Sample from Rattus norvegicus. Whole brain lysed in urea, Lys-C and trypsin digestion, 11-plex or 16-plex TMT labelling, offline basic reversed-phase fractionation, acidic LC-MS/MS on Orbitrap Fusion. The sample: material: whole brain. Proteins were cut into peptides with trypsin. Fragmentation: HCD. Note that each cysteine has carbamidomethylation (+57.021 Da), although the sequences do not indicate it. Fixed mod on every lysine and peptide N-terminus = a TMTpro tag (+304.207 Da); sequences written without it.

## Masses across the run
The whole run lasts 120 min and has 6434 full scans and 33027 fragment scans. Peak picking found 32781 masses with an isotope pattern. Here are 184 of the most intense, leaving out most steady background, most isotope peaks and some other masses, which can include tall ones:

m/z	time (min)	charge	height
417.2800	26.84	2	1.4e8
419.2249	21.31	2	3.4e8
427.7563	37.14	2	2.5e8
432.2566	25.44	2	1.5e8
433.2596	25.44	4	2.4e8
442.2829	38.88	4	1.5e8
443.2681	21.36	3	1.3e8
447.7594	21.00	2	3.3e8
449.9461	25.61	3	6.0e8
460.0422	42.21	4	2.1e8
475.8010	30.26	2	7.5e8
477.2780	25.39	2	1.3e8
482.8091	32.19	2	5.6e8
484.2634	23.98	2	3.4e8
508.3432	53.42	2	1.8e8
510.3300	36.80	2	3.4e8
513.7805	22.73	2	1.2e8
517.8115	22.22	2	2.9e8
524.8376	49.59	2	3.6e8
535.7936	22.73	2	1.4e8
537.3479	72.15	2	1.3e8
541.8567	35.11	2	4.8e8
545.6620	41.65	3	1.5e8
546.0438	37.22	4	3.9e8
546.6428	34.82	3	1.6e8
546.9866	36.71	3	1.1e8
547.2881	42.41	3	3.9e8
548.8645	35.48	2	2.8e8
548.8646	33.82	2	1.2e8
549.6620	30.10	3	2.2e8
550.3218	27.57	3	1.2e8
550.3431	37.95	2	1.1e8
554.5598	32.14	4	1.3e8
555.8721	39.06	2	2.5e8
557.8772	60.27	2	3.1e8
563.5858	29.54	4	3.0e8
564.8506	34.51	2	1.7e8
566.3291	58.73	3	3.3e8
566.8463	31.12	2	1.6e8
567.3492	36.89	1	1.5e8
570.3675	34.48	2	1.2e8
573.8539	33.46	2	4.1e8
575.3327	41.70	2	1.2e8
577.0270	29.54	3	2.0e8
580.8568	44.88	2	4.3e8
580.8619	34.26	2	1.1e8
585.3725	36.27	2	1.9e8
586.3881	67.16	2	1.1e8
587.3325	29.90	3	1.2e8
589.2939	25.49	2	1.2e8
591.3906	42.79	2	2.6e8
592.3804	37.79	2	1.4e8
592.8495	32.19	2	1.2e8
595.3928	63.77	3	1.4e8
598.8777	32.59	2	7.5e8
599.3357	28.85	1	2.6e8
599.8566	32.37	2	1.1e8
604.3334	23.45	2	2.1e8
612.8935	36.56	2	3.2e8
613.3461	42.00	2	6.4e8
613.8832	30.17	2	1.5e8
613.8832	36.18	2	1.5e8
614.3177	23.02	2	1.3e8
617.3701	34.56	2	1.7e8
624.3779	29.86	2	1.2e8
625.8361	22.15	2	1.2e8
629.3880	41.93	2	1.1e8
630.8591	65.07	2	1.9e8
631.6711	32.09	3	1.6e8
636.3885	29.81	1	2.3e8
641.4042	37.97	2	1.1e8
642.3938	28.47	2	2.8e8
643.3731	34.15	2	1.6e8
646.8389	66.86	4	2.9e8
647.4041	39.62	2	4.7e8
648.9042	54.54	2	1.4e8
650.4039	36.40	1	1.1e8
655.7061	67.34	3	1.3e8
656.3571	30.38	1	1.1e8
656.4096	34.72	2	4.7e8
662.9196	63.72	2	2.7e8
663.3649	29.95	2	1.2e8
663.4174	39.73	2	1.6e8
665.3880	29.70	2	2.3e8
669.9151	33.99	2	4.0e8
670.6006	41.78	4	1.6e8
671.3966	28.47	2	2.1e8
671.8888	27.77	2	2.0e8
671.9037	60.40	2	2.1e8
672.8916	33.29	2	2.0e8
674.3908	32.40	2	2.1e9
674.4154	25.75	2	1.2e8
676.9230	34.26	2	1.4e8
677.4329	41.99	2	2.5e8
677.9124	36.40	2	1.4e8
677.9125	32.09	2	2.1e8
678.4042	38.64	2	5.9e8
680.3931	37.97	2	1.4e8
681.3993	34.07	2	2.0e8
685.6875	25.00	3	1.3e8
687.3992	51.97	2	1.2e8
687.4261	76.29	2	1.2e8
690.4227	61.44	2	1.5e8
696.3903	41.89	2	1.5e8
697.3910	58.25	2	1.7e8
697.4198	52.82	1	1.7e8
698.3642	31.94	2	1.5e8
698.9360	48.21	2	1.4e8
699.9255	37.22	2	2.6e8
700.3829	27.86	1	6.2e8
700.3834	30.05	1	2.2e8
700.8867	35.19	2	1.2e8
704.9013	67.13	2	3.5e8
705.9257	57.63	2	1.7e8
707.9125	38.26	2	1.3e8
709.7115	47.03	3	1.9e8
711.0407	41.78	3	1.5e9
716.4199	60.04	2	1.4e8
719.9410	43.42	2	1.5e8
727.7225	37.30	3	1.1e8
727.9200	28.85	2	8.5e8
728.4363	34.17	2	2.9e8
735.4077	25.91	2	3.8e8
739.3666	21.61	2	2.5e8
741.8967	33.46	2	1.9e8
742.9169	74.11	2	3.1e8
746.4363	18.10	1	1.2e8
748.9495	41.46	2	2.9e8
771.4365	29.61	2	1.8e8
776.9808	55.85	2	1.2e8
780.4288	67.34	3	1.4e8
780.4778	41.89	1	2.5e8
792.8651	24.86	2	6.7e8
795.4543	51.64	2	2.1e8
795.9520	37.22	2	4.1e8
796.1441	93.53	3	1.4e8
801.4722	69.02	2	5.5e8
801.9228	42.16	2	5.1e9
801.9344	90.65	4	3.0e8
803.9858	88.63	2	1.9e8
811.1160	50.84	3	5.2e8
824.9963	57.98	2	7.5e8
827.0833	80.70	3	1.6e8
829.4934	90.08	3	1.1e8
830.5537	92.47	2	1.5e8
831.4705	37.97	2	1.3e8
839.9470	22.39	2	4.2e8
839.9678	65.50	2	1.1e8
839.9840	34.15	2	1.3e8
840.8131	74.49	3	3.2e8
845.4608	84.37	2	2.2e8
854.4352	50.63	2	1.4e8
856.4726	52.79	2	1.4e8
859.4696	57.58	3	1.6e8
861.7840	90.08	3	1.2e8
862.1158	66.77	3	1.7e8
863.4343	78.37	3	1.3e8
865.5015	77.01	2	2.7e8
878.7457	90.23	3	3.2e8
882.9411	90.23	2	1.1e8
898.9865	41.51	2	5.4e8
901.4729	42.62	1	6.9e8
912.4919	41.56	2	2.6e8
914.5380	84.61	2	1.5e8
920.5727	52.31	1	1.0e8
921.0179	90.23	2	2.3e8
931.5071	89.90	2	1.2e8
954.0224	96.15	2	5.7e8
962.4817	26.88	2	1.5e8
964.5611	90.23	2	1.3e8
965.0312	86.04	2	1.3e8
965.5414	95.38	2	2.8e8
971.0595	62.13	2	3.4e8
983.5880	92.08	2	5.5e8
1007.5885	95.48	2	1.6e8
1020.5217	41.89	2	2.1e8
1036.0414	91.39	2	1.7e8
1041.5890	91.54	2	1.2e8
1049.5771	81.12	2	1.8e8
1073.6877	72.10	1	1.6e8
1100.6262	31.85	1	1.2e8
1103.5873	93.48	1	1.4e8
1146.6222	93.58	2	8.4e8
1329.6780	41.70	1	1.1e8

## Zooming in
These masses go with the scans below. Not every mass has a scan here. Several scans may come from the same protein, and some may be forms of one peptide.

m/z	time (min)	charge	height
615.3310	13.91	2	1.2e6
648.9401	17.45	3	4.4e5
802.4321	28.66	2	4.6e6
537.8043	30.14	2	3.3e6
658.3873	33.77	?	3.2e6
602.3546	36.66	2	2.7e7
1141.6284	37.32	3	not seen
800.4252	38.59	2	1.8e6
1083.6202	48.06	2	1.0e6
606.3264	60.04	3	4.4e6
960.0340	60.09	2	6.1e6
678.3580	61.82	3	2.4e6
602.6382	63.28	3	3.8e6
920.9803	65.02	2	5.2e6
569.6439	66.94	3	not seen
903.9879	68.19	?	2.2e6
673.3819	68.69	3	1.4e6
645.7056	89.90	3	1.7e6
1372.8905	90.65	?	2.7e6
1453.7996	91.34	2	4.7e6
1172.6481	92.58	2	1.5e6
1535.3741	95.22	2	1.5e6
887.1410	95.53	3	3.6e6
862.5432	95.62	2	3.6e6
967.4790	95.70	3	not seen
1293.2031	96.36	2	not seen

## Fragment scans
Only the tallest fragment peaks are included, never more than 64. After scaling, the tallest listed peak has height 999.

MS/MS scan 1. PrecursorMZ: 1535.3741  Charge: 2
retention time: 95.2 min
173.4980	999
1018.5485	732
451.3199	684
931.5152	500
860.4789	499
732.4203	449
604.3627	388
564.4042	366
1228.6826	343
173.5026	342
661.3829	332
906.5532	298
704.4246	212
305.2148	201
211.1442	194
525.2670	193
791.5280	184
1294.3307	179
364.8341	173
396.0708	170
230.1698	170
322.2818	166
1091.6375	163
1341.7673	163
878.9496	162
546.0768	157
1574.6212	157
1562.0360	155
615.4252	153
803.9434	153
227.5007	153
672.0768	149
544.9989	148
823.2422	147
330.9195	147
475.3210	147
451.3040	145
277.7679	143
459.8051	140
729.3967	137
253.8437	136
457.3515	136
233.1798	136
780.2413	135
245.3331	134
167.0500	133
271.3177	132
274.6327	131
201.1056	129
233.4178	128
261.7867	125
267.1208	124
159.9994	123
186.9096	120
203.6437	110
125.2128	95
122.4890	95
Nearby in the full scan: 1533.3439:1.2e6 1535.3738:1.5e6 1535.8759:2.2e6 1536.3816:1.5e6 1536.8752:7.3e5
Suggested sequence: GIEGAQASPLIPGAGEIINADNIIK (confidence 99%)
From: ATP-binding cassette sub-family D member 3 (Abcd3, P16970)
Ion assignments:
ion	m/z
internal PL	211.1442
cleaved tag	305.2148
y1+	451.3199
b2+	475.3210
internal PGAGEI	525.2670
y2+	564.4042
b3+	604.3627
b4+	661.3829
a5+	704.4246
b5+	732.4203
y4+	791.5280
b6+	860.4789
y5+	906.5532
b7+	931.5152
b8+	1018.5485
y7+	1091.6375
b10+	1228.6826
b11+	1341.7673

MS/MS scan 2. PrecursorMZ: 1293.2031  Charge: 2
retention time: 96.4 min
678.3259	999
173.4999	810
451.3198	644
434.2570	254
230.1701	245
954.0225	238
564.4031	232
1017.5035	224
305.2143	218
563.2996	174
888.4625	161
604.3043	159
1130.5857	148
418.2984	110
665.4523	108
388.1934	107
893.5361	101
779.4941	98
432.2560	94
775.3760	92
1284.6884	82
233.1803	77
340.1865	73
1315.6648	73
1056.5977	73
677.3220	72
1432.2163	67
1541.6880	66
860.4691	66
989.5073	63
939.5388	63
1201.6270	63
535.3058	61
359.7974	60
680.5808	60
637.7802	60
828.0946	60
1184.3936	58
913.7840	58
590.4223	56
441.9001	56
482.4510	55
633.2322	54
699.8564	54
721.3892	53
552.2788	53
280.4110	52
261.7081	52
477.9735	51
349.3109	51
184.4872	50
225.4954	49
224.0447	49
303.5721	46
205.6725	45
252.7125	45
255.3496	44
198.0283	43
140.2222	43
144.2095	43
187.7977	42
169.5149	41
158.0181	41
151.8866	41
Suggested sequence: EEDPLELANTLYNNTIK (confidence 99%)
From: Deoxyribonuclease TATDN1 (Tatdn1, A0A8I6AHP3)
Ion assignments:
ion	m/z
cleaved tag	305.2143
internal PLE	340.1865
b1+	434.2570
y1+	451.3198
a2+	535.3058
b2+	563.2996
y2+	564.4031
y3+	665.4523
b3+	678.3259
b4+	775.3760
y4+	779.4941
a5+	860.4691
b5+	888.4625
y5+	893.5361
a6+	989.5073
b6+	1017.5035
y6+	1056.5977
b7+	1130.5857
b8+	1201.6270
prec-NH3++	1284.6884
b9+	1315.6648

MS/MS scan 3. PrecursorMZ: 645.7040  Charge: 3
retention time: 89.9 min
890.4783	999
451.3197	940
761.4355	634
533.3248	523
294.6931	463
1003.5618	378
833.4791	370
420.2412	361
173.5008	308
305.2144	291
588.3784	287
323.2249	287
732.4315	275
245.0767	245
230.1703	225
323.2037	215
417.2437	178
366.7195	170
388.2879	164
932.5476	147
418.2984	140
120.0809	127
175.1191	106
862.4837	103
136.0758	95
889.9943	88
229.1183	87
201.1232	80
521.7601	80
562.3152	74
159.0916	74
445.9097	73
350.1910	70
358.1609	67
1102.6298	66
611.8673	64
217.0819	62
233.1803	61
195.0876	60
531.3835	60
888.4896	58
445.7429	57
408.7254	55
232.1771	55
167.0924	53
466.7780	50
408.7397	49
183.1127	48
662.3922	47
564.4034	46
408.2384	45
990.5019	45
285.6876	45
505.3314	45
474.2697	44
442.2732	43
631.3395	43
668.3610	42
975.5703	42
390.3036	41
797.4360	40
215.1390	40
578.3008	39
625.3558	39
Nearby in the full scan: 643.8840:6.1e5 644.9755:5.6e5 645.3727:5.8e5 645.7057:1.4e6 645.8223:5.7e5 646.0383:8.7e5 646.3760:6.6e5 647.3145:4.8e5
Suggested sequence: DIIDELVTSGHK (confidence 99%)
From: Dystonin (Dst, A0ABK0LDQ5)
Ion assignments:
ion	m/z
internal GH-CO	167.0924
internal VT-H2O	183.1127
internal GH	195.0876
internal VT	201.1232
internal DE-CO	217.0819
internal ID	229.1183
internal DE	245.0767
y2++	294.6931
cleaved tag	305.2144
y3++	323.2037
internal IDE	358.1609
y4++	366.7195
y5-H2O++	408.2384
y5-NH3++	408.7254
y5++	417.2437
b1+	420.2412
y1+	451.3197
y6++	466.7780
a2+	505.3314
b2+	533.3248
y2+	588.3784
y4+	732.4315
b4+	761.4355
y5+	833.4791
a5+	862.4837
b5+	890.4783
y6+	932.5476
a6+	975.5703
b6+	1003.5618
b7+	1102.6298

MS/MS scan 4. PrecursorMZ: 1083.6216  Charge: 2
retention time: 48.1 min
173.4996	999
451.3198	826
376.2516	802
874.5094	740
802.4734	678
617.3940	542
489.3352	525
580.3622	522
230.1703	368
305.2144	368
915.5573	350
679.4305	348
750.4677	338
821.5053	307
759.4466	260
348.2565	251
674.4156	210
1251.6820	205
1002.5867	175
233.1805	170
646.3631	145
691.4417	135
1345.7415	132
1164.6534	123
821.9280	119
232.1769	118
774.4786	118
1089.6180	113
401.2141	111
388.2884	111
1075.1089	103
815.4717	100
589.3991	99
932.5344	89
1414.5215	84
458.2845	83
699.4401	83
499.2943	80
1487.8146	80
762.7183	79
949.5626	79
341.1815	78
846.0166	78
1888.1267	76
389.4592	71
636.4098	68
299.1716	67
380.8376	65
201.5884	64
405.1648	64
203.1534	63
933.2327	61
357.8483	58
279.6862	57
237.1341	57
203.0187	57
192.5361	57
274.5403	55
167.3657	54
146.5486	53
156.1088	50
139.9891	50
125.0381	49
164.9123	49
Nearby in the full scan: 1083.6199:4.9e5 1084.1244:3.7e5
Suggested sequence: ALQGQISSQQAAVEK (confidence 99%)
From: Dystonin (Dst, A0ABK0LDQ5)
Ion assignments:
ion	m/z
internal LQG	299.1716
cleaved tag	305.2144
a1+	348.2565
b1+	376.2516
y1+	451.3198
b2+	489.3352
y2+	580.3622
a3+	589.3991
b3+	617.3940
b4+	674.4156
y3+	679.4305
y4+	750.4677
a5+	774.4786
b5+	802.4734
y5+	821.5053
b6+	915.5573
y6-NH3+	932.5344
y6+	949.5626
b7+	1002.5867
prec-NH3++	1075.1089
b8+	1089.6180
y8+	1164.6534
y9+	1251.6820
b10+	1345.7415
b12+	1487.8146

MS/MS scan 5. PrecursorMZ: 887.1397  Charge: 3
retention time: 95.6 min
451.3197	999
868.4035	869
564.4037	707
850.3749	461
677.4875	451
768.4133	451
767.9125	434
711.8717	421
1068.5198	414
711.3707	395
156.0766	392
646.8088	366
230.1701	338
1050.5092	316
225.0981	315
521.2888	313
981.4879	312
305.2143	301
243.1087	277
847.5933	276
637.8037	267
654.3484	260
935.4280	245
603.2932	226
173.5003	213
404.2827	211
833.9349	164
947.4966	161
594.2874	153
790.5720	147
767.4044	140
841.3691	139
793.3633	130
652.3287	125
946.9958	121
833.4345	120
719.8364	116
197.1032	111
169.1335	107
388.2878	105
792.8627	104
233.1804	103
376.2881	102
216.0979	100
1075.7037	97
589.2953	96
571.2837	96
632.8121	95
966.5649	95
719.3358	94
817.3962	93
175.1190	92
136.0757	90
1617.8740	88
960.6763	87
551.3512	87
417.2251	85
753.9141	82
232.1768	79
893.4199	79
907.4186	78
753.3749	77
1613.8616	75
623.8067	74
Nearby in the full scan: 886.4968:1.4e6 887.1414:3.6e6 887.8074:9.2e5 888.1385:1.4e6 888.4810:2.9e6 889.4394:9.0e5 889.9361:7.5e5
Suggested sequence: TDMTDISHSYEDLGLLLK (confidence 99%)
From: Dystonin (Dst, A0ABK0LDQ5)
Ion assignments:
ion	m/z
imm Y	136.0757
internal SH-CO	197.1032
internal SH	225.0981
cleaved tag	305.2143
y1+	451.3197
b2+	521.2888
y2+	564.4037
b8-H2O++	594.2874
b8++	603.2932
b9-H2O++	637.8037
b9++	646.8088
b3+	652.3287
y3+	677.4875
b10-H2O++	719.3358
b10-H2O++ 13C	719.8364
b4+	753.3749
y4+	790.5720
b11++	792.8627
b11++ 13C	793.3633
b12-H2O++	841.3691
y5+	847.5933
b12++	850.3749
b5+	868.4035
b14++	935.4280
y6+	960.6763
b6+	981.4879
b7-H2O+	1050.5092
b7+	1068.5198
y7+	1075.7037

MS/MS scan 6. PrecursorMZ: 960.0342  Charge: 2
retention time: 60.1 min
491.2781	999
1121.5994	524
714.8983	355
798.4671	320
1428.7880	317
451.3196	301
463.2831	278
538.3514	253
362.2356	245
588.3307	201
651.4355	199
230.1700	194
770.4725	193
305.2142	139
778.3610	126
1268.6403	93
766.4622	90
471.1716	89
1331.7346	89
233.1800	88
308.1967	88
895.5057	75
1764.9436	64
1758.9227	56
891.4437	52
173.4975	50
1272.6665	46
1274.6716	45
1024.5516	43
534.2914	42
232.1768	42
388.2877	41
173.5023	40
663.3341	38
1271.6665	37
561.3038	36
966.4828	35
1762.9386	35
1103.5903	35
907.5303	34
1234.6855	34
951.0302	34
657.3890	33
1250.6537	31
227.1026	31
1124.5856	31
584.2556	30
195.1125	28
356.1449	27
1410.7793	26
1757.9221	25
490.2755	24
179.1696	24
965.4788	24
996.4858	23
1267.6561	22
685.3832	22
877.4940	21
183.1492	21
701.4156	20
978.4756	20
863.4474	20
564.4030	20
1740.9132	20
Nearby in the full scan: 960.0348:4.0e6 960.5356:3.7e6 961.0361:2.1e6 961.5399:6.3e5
Suggested sequence: GEPPLPEEDLSK (confidence 99%)
From: Eukaryotic translation initiation factor 3 subunit H (Eif3h, Q6P9U8)
Ion assignments:
ion	m/z
internal PP	195.1125
internal EP	227.1026
cleaved tag	305.2142
internal PPL	308.1967
internal PEE	356.1449
b1+	362.2356
y1+	451.3196
a2+	463.2831
internal PEED	471.1716
b2+	491.2781
internal PPLPE	534.2914
y2+	538.3514
y7++	561.3038
internal PEEDL	584.2556
b3+	588.3307
y3+	651.4355
a4+	657.3890
internal PPLPEE	663.3341
b4+	685.3832
y10++	714.8983
y4+	766.4622
a5+	770.4725
b5+	798.4671
prec-H2O++	951.0302
y7-H2O+	1103.5903
y7+	1121.5994
y8+	1234.6855
b9+	1268.6403
y9+	1331.7346
y10-H2O+	1410.7793
y10+	1428.7880

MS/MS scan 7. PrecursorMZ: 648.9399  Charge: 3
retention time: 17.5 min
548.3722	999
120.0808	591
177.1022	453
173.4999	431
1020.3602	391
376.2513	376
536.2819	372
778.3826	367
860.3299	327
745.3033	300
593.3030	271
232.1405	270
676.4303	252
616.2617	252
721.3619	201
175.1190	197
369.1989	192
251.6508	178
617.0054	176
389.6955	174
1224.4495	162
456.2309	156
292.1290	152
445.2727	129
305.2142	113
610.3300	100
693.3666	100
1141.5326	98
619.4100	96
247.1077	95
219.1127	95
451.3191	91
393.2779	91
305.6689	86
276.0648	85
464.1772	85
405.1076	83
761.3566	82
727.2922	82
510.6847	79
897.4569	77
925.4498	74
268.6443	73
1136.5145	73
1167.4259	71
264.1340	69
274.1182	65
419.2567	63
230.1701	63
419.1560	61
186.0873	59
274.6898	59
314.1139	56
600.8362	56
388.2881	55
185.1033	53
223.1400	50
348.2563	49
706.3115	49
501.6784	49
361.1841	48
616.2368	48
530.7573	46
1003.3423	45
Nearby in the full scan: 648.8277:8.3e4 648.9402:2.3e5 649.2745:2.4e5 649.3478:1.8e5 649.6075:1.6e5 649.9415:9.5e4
Suggested sequence: ACGQGFCDECSHGR (confidence 99%)
From: Zinc finger FYVE domain-containing protein 1 (Zfyve1, D4A3T4)
Ion assignments:
ion	m/z
imm F	120.0808
y1+	175.1190
y3++	185.1033
internal GQ	186.0873
y2+	232.1405
internal CD	276.0648
cleaved tag	305.2142
a1+	348.2563
y3+	369.1989
b1+	376.2513
internal CDE	405.1076
y4+	456.2309
y8-H2O++	501.6784
y8++	510.6847
b2+	536.2819
b3+	593.3030
y5+	616.2617
a4+	693.3666
b4+	721.3619
y6-H2O+	727.2922
y6+	745.3033
b5-NH3+	761.3566
b5+	778.3826
y7+	860.3299
a6+	897.4569
b6+	925.4498
y8-NH3+	1003.3423
y8+	1020.3602
y9+	1167.4259
y10+	1224.4495

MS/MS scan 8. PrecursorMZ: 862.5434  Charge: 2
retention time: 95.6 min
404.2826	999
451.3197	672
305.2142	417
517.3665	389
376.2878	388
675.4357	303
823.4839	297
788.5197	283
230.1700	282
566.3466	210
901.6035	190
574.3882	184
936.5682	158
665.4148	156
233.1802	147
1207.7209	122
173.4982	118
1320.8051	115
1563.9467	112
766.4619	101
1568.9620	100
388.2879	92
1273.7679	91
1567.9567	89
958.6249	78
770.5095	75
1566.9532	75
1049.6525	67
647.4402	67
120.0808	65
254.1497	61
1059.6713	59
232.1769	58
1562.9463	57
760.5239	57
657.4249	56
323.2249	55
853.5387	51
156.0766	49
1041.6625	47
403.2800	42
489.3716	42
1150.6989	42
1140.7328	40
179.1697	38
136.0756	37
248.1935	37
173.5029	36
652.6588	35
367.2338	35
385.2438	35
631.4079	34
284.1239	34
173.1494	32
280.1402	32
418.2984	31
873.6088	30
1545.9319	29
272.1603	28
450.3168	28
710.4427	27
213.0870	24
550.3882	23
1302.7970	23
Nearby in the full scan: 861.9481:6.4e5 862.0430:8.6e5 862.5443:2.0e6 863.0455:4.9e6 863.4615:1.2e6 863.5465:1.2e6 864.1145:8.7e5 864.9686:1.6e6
Suggested sequence: VIGTLLGTVDK (confidence 99%)
From: Eukaryotic translation initiation factor 3 subunit F (Eif3f, D4AC36)
Ion assignments:
ion	m/z
internal IGT-H2O	254.1497
internal IGT	272.1603
cleaved tag	305.2142
a1+	376.2878
internal IGTL	385.2438
b1+	404.2826
y1+	451.3197
a2+	489.3716
b2+	517.3665
y2+	566.3466
b3+	574.3882
a4+	647.4402
b4-H2O+	657.4249
y3+	665.4148
b4+	675.4357
a5+	760.5239
y4+	766.4619
b5-H2O+	770.5095
b5+	788.5197
y5+	823.4839
prec-H2O++	853.5387
a6+	873.6088
b6+	901.6035
y6+	936.5682
b7+	958.6249
b8-H2O+	1041.6625
y7+	1049.6525
b8+	1059.6713
b9-H2O+	1140.7328
y8+	1150.6989
y9+	1207.7209
b10+	1273.7679
y10-H2O+	1302.7970
y10+	1320.8051

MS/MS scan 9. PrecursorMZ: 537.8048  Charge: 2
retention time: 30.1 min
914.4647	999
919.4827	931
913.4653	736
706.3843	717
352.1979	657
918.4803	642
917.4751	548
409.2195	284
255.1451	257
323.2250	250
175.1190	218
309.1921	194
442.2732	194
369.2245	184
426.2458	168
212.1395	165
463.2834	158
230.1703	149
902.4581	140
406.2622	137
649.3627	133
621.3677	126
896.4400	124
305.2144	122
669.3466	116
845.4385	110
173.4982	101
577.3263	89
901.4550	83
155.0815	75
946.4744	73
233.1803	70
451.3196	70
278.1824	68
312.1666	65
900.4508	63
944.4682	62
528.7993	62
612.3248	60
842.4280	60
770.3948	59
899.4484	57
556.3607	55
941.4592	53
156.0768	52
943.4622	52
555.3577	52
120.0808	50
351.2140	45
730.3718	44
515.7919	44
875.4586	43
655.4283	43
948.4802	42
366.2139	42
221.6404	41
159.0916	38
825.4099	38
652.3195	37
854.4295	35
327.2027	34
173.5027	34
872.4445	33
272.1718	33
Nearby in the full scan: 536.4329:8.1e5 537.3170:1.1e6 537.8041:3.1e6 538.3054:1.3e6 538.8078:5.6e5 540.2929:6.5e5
Suggested sequence: TGWGPPR (confidence 99%)
From: Branched-chain-amino-acid aminotransferase, mitochondrial (Bcat2, O35854)
Ion assignments:
ion	m/z
imm W	159.0916
y1+	175.1190
y2-NH3+	255.1451
y2+	272.1718
cleaved tag	305.2144
y3-H2O+	351.2140
y3-NH3+	352.1979
y3+	369.2245
b1+	406.2622
y4-NH3+	409.2195
y4+	426.2458
b2+	463.2834
prec-H2O++	528.7993
y5+	612.3248
a3+	621.3677
b3+	649.3627
y6-NH3+	652.3195
y6+	669.3466
b4+	706.3843

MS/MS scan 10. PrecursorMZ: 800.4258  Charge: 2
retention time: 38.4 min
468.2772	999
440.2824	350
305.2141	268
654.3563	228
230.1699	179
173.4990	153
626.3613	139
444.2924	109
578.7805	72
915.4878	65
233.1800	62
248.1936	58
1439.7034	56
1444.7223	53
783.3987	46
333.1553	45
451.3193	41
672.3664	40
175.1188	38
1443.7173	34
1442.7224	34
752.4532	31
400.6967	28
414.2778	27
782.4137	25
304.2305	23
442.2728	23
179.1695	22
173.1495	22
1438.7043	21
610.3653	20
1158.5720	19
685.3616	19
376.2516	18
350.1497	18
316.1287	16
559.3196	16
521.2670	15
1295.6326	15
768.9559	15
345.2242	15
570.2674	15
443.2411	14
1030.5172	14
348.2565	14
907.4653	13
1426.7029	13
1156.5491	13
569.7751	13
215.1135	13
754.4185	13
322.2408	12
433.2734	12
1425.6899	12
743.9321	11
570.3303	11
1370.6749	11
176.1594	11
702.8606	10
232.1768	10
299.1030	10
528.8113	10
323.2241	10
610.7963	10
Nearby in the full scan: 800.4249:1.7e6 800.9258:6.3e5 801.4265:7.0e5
Suggested sequence: HQDDLQDVIGR (confidence 90%)
From: Deoxyribonuclease TATDN1 (Tatdn1, A0A8I6AHP3)
Ion assignments:
ion	m/z
y1+	175.1188
y2-NH3+	215.1135
cleaved tag	305.2141
y3+	345.2242
a1+	414.2778
b1+	442.2728
y4+	444.2924
b6++	521.2670
y5+	559.3196
b7-H2O++	569.7751
b7-NH3++	570.2674
b2+	570.3303
b7++	578.7805
b3+	685.3616
y8+	915.4878
y9+	1030.5172
b7+	1156.5491
y10+	1158.5720

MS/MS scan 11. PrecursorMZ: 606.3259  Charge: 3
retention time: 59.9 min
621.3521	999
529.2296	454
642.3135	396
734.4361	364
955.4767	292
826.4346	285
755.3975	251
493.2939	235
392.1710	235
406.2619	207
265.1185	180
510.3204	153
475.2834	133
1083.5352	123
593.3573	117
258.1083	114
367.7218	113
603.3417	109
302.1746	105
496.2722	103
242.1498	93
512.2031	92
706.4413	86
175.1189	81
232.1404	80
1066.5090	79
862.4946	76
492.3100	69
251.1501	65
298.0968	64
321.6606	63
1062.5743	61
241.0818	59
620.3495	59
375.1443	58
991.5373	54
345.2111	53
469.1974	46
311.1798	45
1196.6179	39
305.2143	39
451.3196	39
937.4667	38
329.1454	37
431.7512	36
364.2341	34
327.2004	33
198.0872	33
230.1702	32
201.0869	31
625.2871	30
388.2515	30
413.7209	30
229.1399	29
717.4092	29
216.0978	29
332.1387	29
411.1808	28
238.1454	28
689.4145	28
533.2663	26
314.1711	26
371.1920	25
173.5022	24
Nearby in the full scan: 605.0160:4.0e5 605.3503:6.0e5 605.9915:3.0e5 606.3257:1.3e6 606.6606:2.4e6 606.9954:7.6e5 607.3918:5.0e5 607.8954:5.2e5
Suggested sequence: TSQLQEALLHCGR (confidence 99%)
From: Dystonin (Dst, A0ABK0LDQ5)
Ion assignments:
ion	m/z
y1+	175.1189
internal SQ-H2O	198.0872
internal EA	201.0869
internal SQ	216.0978
y2+	232.1404
internal QL	242.1498
internal LH	251.1501
internal QE	258.1083
y4++	265.1185
internal HC	298.0968
cleaved tag	305.2143
internal EAL	314.1711
y5++	321.6606
internal QEA	329.1454
internal LLH	364.2341
internal LQE	371.1920
y3-NH3+	375.1443
y3+	392.1710
b1+	406.2619
internal LHC	411.1808
y7++	413.7209
b2-H2O+	475.2834
b2+	493.2939
y4-NH3+	512.2031
y4+	529.2296
y9-H2O++	533.2663
a3+	593.3573
b3-H2O+	603.3417
b3+	621.3521
y5-NH3+	625.2871
y5+	642.3135
a4+	706.4413
b4-NH3+	717.4092
b4+	734.4361
y6+	755.3975
y7+	826.4346
b5+	862.4946
y8-H2O+	937.4667
y8+	955.4767
b6+	991.5373
b7+	1062.5743
y9-NH3+	1066.5090
y9+	1083.5352
y10+	1196.6179

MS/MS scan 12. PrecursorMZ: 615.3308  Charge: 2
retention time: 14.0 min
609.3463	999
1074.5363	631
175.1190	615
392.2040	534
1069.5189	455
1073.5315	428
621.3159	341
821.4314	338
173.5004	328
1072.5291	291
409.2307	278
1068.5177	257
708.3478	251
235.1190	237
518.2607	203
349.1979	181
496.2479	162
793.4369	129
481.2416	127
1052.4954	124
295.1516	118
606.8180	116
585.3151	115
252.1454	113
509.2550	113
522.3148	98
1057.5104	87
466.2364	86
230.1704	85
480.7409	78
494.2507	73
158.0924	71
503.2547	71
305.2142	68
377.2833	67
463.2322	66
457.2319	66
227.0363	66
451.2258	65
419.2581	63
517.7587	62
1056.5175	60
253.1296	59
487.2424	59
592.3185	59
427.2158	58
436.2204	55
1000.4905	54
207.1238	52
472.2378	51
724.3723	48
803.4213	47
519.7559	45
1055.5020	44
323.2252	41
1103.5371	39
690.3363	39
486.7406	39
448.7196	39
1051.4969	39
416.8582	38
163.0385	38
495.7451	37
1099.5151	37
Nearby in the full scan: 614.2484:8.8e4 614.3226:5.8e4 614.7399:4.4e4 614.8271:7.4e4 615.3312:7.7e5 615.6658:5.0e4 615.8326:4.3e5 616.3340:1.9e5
Suggested sequence: NSDSLPHR (confidence 99%)
From: N(alpha)-acetyltransferase 15, NatA auxiliary subunit (Naa15, D3ZD89)
Ion assignments:
ion	m/z
y1-NH3+	158.0924
y1+	175.1190
internal PH-CO	207.1238
internal PH	235.1190
y2-NH3+	295.1516
cleaved tag	305.2142
y3-NH3+	392.2040
y3+	409.2307
b1+	419.2581
y4+	522.3148
y5-NH3+	592.3185
prec-NH3++	606.8180
y5+	609.3463
b3+	621.3159
b4-H2O+	690.3363
b4+	708.3478
y6+	724.3723
a5+	793.4369
b5-H2O+	803.4213
b5+	821.4314

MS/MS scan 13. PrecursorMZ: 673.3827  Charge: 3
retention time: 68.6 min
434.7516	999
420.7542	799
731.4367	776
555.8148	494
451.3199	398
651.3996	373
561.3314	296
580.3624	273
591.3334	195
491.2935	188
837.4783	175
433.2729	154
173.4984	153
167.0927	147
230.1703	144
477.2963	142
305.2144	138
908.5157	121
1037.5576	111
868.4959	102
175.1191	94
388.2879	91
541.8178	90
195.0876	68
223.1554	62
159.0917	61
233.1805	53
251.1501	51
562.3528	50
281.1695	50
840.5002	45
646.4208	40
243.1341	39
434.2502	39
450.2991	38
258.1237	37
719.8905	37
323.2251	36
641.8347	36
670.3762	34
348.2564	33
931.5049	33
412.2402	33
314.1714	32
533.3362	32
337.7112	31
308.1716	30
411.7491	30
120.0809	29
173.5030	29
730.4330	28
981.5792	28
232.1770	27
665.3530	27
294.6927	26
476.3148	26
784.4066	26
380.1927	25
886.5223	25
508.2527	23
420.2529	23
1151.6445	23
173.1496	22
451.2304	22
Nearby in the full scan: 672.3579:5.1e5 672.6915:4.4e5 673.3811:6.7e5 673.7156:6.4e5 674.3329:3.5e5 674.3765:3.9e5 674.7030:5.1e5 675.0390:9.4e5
Suggested sequence: QQLGHIEAWAEK (confidence 99%)
From: Afadin (Afdn, O35889)
Ion assignments:
ion	m/z
imm W	159.0917
internal GH-CO	167.0927
internal GH	195.0876
internal HI-CO	223.1554
internal IE	243.1341
internal HI	251.1501
internal AW	258.1237
cleaved tag	305.2144
internal LGH	308.1716
internal IEA	314.1714
internal HIE	380.1927
b1+	433.2729
b5++	434.7516
internal HIEA	451.2304
y1+	451.3199
b6++	491.2935
a2+	533.3362
b7++	555.8148
b2+	561.3314
y2-H2O+	562.3528
y2+	580.3624
b8++	591.3334
a3+	646.4208
y3+	651.3996
b10++	719.8905
b4+	731.4367
b11++	784.4066
y4+	837.4783
a5+	840.5002
b5+	868.4959
y5+	908.5157
b6+	981.5792
y6+	1037.5576

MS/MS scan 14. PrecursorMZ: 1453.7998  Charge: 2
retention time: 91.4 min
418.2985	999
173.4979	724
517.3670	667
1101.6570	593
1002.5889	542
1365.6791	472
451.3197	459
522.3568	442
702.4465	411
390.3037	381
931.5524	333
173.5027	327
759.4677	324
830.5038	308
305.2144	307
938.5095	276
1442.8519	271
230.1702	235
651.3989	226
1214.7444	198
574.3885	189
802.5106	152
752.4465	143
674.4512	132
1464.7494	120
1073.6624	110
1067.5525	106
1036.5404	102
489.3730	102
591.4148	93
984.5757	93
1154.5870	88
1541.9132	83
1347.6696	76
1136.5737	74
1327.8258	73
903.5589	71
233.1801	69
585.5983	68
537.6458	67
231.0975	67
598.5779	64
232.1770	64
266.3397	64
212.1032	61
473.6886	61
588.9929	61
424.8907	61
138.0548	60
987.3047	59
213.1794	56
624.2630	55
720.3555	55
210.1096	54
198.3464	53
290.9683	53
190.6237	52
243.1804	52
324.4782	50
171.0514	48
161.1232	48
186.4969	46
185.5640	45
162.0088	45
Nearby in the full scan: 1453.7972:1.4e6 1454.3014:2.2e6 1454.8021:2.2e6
Suggested sequence: LVGQGATAVLLDVPNSEGETEAK (confidence 99%)
From: 3-hydroxyacyl-CoA dehydrogenase type-2 (Hsd17b10, O70351)
Ion assignments:
ion	m/z
internal PN	212.1032
internal ET	231.0975
cleaved tag	305.2144
a1+	390.3037
b1+	418.2985
y1+	451.3197
a2+	489.3730
b2+	517.3670
y2+	522.3568
b3+	574.3885
y3+	651.3989
a4+	674.4512
b4+	702.4465
y4+	752.4465
b5+	759.4677
a6+	802.5106
b6+	830.5038
a7+	903.5589
b7+	931.5524
y6+	938.5095
b8-H2O+	984.5757
b8+	1002.5889
y7+	1067.5525
a9+	1073.6624
b9+	1101.6570
y8-H2O+	1136.5737
y8+	1154.5870
b10+	1214.7444
b11+	1327.8258
y10-H2O+	1347.6696
y10+	1365.6791
b12+	1442.8519
y11+	1464.7494
b13+	1541.9132

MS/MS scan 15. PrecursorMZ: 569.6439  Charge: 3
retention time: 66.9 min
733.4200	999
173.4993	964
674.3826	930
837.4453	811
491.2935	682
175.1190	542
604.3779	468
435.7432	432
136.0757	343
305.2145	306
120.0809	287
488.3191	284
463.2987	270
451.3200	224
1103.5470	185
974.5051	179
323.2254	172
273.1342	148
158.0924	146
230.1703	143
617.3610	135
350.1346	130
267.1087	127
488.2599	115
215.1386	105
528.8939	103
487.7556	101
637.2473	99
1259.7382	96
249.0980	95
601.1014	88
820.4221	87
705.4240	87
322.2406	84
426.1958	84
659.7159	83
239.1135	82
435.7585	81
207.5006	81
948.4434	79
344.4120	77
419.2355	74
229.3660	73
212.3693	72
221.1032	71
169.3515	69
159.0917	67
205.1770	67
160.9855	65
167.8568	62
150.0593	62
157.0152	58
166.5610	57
Suggested sequence: WIEHYGEVTIR (confidence 99%)
From: Oxysterol-binding protein (Osbpl6, A6HMH4)
Ion assignments:
ion	m/z
imm Y	136.0757
y1-NH3+	158.0924
imm W	159.0917
y1+	175.1190
internal TI	215.1386
internal EH-CO	239.1135
internal EH-H2O	249.0980
internal EH	267.1087
cleaved tag	305.2145
internal YGE	350.1346
b4++	435.7432
a1+	463.2987
y8++	487.7556
y8++ 13C	488.2599
y4+	488.3191
b1+	491.2935
b2+	604.3779
y5+	617.3610
y6+	674.3826
a3+	705.4240
b3+	733.4200
y7-NH3+	820.4221
y7+	837.4453
y8+	974.5051
y9+	1103.5470

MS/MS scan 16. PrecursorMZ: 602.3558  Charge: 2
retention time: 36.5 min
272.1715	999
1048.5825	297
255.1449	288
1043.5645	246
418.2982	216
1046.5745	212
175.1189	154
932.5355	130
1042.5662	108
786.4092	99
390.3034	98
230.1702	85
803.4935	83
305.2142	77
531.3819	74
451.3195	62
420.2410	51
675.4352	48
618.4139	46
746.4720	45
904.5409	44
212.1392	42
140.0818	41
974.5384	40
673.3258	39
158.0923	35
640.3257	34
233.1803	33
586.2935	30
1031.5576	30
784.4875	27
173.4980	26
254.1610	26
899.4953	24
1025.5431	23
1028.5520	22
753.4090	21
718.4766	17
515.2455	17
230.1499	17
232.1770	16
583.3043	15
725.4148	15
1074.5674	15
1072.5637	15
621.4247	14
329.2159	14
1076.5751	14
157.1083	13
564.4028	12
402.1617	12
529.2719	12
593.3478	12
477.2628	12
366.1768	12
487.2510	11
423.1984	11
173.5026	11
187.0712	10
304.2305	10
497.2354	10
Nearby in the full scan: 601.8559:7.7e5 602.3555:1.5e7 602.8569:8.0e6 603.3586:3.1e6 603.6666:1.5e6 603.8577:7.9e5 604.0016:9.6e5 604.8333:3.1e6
Suggested sequence: ILSGAGEPR (confidence 99%)
From: Plasma membrane calcium-transporting ATPase 2 (Atp2b2, P11506)
Ion assignments:
ion	m/z
y1-H2O+	157.1083
y1-NH3+	158.0923
y1+	175.1189
internal GE	187.0712
y2-H2O+	254.1610
y2-NH3+	255.1449
y2+	272.1715
cleaved tag	305.2142
a1+	390.3034
b1+	418.2982
y5+	529.2719
b2+	531.3819
y6+	586.2935
prec-H2O++	593.3478
b3+	618.4139
y7+	673.3258
b4+	675.4352
a5+	718.4766
b5+	746.4720
y8+	786.4092
b6+	803.4935
a7+	904.5409
b7+	932.5355

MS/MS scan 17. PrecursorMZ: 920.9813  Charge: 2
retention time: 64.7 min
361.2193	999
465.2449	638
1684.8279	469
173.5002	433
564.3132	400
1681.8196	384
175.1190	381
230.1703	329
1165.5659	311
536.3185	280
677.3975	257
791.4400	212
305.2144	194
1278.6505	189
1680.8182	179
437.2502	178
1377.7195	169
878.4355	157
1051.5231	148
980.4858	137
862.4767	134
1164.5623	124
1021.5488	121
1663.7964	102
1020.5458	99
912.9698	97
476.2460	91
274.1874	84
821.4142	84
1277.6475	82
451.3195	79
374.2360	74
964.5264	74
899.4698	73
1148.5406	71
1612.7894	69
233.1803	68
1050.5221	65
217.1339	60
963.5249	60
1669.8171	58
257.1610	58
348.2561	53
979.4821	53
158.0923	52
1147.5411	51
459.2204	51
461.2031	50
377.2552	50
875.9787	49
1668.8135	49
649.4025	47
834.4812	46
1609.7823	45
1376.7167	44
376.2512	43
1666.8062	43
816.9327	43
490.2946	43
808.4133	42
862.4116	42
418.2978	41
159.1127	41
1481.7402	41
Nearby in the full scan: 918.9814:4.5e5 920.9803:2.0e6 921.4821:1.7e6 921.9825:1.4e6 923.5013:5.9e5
Suggested sequence: CVINATGPFTDSVR (confidence 99%)
From: Glycerol-3-phosphate dehydrogenase, mitochondrial (Gpd2, P35571)
Ion assignments:
ion	m/z
y1-NH3+	158.0923
y1+	175.1190
y2-NH3+	257.1610
y2+	274.1874
cleaved tag	305.2144
y3+	361.2193
a1+	437.2502
y4-NH3+	459.2204
internal PFTD	461.2031
b1+	465.2449
y4+	476.2460
a2+	536.3185
b2+	564.3132
a3+	649.4025
b3+	677.3975
b4+	791.4400
y7+	821.4142
a5+	834.4812
b5+	862.4767
y8+	878.4355
b6+	963.5249
y9+	979.4821
b7+	1020.5458
b7+ 13C	1021.5488
y10+	1050.5221
y11-NH3+	1147.5411
y11-NH3+ 13C	1148.5406
y11+	1164.5623
y12+	1277.6475
y13+	1376.7167

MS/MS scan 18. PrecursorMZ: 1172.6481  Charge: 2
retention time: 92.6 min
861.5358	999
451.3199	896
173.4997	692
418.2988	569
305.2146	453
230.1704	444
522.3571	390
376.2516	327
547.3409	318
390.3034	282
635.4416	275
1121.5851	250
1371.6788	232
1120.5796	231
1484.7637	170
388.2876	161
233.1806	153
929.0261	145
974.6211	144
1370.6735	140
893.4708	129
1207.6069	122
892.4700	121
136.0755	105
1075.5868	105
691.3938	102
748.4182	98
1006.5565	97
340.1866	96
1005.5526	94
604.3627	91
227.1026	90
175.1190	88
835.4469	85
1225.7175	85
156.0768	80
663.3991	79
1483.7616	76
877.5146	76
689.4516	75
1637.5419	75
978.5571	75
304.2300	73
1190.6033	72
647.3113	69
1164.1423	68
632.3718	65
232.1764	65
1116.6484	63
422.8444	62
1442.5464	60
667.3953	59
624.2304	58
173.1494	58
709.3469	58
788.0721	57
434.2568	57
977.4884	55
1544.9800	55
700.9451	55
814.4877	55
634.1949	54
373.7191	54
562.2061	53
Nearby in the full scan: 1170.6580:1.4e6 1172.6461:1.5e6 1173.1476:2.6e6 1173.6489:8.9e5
Suggested sequence: LEGSGSGLDSYLPELAK (confidence 99%)
From: Dedicator of cytokinesis 9 (Dock9, F1LSM8)
Ion assignments:
ion	m/z
imm Y	136.0755
internal PE	227.1026
cleaved tag	305.2146
internal LPE	340.1866
a1+	390.3034
b1+	418.2988
y1+	451.3199
y2+	522.3571
b2+	547.3409
b3+	604.3627
y3+	635.4416
a4+	663.3991
b4+	691.3938
b5+	748.4182
b6+	835.4469
y5+	861.5358
b7+	892.4700
b7+ 13C	893.4708
y6+	974.6211
b8+	1005.5526
b8+ 13C	1006.5565
b9+	1120.5796
b9+ 13C	1121.5851
prec-NH3++	1164.1423
b10+	1207.6069
b11+	1370.6735
b11+ 13C	1371.6788
b12+	1483.7616

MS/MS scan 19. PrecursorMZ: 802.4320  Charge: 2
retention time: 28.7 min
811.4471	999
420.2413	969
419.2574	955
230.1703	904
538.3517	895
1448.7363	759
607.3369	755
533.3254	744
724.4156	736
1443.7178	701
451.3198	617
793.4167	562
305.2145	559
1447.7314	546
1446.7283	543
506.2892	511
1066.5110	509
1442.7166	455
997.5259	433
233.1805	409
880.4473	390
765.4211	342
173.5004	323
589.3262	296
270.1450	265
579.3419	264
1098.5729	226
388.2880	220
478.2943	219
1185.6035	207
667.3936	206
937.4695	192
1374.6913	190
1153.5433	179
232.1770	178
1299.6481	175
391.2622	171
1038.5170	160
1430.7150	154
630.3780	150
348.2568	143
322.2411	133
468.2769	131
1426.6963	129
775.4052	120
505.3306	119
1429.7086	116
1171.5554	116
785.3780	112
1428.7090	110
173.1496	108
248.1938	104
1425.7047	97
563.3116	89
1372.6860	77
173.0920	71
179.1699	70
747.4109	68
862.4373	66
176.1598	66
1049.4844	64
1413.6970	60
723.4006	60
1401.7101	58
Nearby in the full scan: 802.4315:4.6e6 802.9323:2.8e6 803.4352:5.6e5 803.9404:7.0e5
Suggested sequence: NSTWSGESK (confidence 99%)
From: Nucleolin (Ncl, P13383)
Ion assignments:
ion	m/z
cleaved tag	305.2145
a1+	391.2622
b1+	419.2574
y1+	451.3198
a2+	478.2943
b2+	506.2892
y2+	538.3517
a3+	579.3419
b3-H2O+	589.3262
b3+	607.3369
y3+	667.3936
y4+	724.4156
a4+	765.4211
b4-H2O+	775.4052
b4+	793.4167
y5+	811.4471
b5-H2O+	862.4373
b5+	880.4473
b6+	937.4695
y6+	997.5259
a7+	1038.5170
b7-NH3+	1049.4844
b7+	1066.5110
y7+	1098.5729
b8+	1153.5433
y8+	1185.6035

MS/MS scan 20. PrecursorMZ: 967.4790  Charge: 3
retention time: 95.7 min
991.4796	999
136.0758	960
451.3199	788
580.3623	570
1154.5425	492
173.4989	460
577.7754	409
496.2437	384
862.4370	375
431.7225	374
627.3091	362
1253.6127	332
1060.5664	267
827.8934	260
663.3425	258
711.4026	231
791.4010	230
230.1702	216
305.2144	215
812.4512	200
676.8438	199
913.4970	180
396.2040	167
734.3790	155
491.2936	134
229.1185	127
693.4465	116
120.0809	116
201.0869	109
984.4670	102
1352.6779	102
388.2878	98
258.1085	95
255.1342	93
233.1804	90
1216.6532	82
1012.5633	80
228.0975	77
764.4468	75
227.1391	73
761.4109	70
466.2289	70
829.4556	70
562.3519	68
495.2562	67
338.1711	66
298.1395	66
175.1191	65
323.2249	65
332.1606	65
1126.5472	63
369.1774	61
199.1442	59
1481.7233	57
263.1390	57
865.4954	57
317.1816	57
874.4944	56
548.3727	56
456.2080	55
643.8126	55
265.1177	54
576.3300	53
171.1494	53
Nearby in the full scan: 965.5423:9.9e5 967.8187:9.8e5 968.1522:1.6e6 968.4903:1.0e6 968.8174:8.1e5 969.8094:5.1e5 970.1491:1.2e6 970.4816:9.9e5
Suggested sequence: WGDAGAEYVVESTGNFTTMEK (confidence 99%)
From: glyceraldehyde-3-phosphate dehydrogenase (phosphorylating) (LOC120096209, F1M4G6)
Ion assignments:
ion	m/z
imm F	120.0809
imm Y	136.0758
internal VV-CO	171.1494
internal VV	199.1442
internal AE	201.0869
internal VE	229.1185
internal GAE	258.1085
internal YV	263.1390
cleaved tag	305.2144
y1+	451.3199
b1+	491.2936
y2-H2O+	562.3519
y2+	580.3623
b3+	663.3425
y3+	711.4026
b4+	734.3790
b5+	791.4010
y4+	812.4512
b6+	862.4370
y5+	913.4970
b7+	991.4796
y6+	1060.5664
a8+	1126.5472
b8+	1154.5425
b9+	1253.6127
b10+	1352.6779
b11+	1481.7233

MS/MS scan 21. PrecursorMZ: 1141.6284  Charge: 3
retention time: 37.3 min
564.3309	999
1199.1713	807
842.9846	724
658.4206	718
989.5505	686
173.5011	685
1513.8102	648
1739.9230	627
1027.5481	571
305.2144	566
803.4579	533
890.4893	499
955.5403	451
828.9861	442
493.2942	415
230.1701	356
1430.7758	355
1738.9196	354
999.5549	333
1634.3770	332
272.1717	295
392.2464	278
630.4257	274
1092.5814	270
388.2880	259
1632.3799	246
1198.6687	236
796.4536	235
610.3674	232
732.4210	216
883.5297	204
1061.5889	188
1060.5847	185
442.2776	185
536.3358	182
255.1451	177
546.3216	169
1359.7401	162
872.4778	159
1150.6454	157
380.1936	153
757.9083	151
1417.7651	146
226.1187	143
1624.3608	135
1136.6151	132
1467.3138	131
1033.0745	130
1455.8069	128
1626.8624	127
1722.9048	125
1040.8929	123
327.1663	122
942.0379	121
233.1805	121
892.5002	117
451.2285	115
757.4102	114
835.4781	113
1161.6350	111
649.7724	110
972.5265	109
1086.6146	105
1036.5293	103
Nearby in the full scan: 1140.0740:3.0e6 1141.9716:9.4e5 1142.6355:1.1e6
Suggested sequence: STAPAASHPAGKPQPGPTTAPGPQPAGLPR (confidence 99%)
From: Protein bassoon (Bsn, O88778)
Ion assignments:
ion	m/z
internal PQ	226.1187
y2-NH3+	255.1451
y2+	272.1717
cleaved tag	305.2144
internal PAAS	327.1663
internal PQPG	380.1936
b1+	392.2464
y4+	442.2776
internal PQPAG	451.2285
b2+	493.2942
a3+	536.3358
b3-H2O+	546.3216
b3+	564.3309
y6+	610.3674
internal KPQ	658.4206
b5+	732.4210
y16++	757.4102
y16++ 13C	757.9083
b6+	803.4579
y8+	835.4781
b12++	842.9846
b7-H2O+	872.4778
internal PAGKPQ	883.5297
b7+	890.4893
y9+	892.5002
b14++	955.5403
y10-NH3+	972.5265
y10+	989.5505
a8+	999.5549
b8+	1027.5481
y11+	1060.5847
y11+ 13C	1061.5889
y12+	1161.6350
y22++	1198.6687
y14+	1359.7401
y16+	1513.8102
y18+	1738.9196
y18+ 13C	1739.9230

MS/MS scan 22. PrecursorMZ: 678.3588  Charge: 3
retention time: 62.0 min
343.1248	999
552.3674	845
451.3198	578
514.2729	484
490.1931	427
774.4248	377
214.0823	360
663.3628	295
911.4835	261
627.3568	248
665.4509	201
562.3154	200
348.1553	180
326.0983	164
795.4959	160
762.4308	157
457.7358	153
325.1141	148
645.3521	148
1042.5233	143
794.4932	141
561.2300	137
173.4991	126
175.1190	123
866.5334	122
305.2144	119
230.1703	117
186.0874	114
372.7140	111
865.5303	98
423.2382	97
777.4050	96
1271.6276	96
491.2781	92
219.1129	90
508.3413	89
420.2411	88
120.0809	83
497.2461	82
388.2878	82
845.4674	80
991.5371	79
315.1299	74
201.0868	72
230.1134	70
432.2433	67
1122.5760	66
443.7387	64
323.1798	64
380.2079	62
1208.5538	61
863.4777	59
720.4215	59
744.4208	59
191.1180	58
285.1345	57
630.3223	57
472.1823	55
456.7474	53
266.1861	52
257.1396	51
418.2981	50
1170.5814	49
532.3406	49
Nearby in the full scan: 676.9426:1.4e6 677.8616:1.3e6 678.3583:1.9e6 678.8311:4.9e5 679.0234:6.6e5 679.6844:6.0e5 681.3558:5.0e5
Suggested sequence: DAATVTQMHFLPGQGR (confidence 99%)
From: Lethal(2) giant larvae protein homolog 1 (Llgl1, Q8K4K5)
Ion assignments:
ion	m/z
imm F	120.0809
y1+	175.1190
cleaved tag	305.2144
b1+	420.2411
b2+	491.2781
y5-NH3+	497.2461
y5+	514.2729
b3+	562.3154
y6+	627.3568
b9++	630.3223
b4-H2O+	645.3521
b4+	663.3628
b5-H2O+	744.4208
b5+	762.4308
y7+	774.4248
b6-H2O+	845.4674
b6+	863.4777
y8+	911.4835
b7+	991.5371
y9+	1042.5233
b8+	1122.5760
y10+	1170.5814
y11+	1271.6276

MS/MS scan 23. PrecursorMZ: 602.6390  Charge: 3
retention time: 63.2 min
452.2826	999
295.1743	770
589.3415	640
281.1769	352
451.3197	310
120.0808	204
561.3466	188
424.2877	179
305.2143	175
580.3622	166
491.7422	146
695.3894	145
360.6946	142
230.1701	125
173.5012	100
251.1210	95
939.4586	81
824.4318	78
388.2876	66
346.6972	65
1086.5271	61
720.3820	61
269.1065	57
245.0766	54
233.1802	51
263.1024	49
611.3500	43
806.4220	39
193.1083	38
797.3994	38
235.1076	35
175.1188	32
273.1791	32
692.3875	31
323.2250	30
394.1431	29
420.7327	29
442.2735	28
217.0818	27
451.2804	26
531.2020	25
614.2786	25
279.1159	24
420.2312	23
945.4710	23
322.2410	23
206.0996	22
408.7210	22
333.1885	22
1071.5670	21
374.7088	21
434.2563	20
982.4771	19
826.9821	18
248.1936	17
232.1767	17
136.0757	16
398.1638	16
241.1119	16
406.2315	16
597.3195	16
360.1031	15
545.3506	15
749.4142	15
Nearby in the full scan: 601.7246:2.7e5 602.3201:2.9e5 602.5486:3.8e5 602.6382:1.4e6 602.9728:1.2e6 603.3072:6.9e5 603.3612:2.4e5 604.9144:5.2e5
Suggested sequence: FHMFDEDEK (confidence 99%)
From: Glycerol-3-phosphate dehydrogenase, mitochondrial (Gpd2, P35571)
Ion assignments:
ion	m/z
imm F	120.0808
internal DE-CO	217.0818
internal FD-CO	235.1076
internal HM-CO	241.1119
internal DE	245.0766
internal MF-CO	251.1210
internal FD	263.1024
internal HM	269.1065
internal MF	279.1159
b2++	295.1743
cleaved tag	305.2143
internal DED	360.1031
b3++	360.6946
internal MFD	394.1431
a1+	424.2877
y1+	451.3197
b1+	452.2826
b5++	491.7422
internal HMFD	531.2020
a2+	561.3466
y2+	580.3622
b2+	589.3415
a3+	692.3875
y3+	695.3894
b3+	720.3820
y4-H2O+	806.4220
y4+	824.4318
y5+	939.4586
b5+	982.4771
y6+	1086.5271

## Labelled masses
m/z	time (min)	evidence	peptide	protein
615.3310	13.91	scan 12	NSDSLPHR	Naa15
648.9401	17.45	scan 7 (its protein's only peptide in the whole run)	ACGQGFCDECSHGR	Zfyve1 (rests on one peptide)
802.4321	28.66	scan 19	NSTWSGESK	Ncl
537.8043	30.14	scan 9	TGWGPPR	Bcat2
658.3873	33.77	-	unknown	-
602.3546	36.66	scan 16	ILSGAGEPR	Atp2b2
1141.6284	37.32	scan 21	STAPAASHPAGKPQPGPTTAPGPQPAGLPR	Bsn
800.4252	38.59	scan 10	HQDDLQDVIGR	Tatdn1
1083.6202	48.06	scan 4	ALQGQISSQQAAVEK	Dst
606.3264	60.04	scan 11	TSQLQEALLHCGR	Dst
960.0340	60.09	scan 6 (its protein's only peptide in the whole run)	GEPPLPEEDLSK	Eif3h (rests on one peptide)
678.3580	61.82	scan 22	DAATVTQMHFLPGQGR	Llgl1
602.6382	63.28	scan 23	FHMFDEDEK	Gpd2
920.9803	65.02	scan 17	CVINATGPFTDSVR	Gpd2
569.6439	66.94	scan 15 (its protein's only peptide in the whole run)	WIEHYGEVTIR	Osbpl6 (rests on one peptide)
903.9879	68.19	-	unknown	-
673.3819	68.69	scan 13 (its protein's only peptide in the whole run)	QQLGHIEAWAEK	Afdn (rests on one peptide)
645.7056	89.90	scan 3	DIIDELVTSGHK	Dst
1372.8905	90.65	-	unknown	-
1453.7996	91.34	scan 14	LVGQGATAVLLDVPNSEGETEAK	Hsd17b10
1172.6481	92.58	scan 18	LEGSGSGLDSYLPELAK	Dock9
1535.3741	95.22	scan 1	GIEGAQASPLIPGAGEIINADNIIK	Abcd3
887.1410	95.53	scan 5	TDMTDISHSYEDLGLLLK	Dst
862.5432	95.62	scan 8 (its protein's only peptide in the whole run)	VIGTLLGTVDK	Eif3f (rests on one peptide)
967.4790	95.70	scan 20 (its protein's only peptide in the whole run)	WGDAGAEYVVESTGNFTTMEK	glyceraldehyde-3-phosphate dehydrogenase (phosphorylating) (F1M4G6) (rests on one peptide)
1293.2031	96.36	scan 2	EEDPLELANTLYNNTIK	Tatdn1

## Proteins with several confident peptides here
- Scans 2 and 10: 2 peptides of Deoxyribonuclease TATDN1 (Tatdn1, A0A8I6AHP3). These scans cover residues 28-38 and 275-291 of its 295 residues.
- Scans 3, 4, 5 and 11: 4 peptides of Dystonin (Dst, A0ABK0LDQ5). These scans cover residues 4185-4199, 4579-4596, 5478-5490 and 5977-5988 of its 7678 residues.
- Scans 17 and 23: 2 peptides of Glycerol-3-phosphate dehydrogenase, mitochondrial (Gpd2, P35571). These scans cover residues 285-298 and 632-640 of its 727 residues.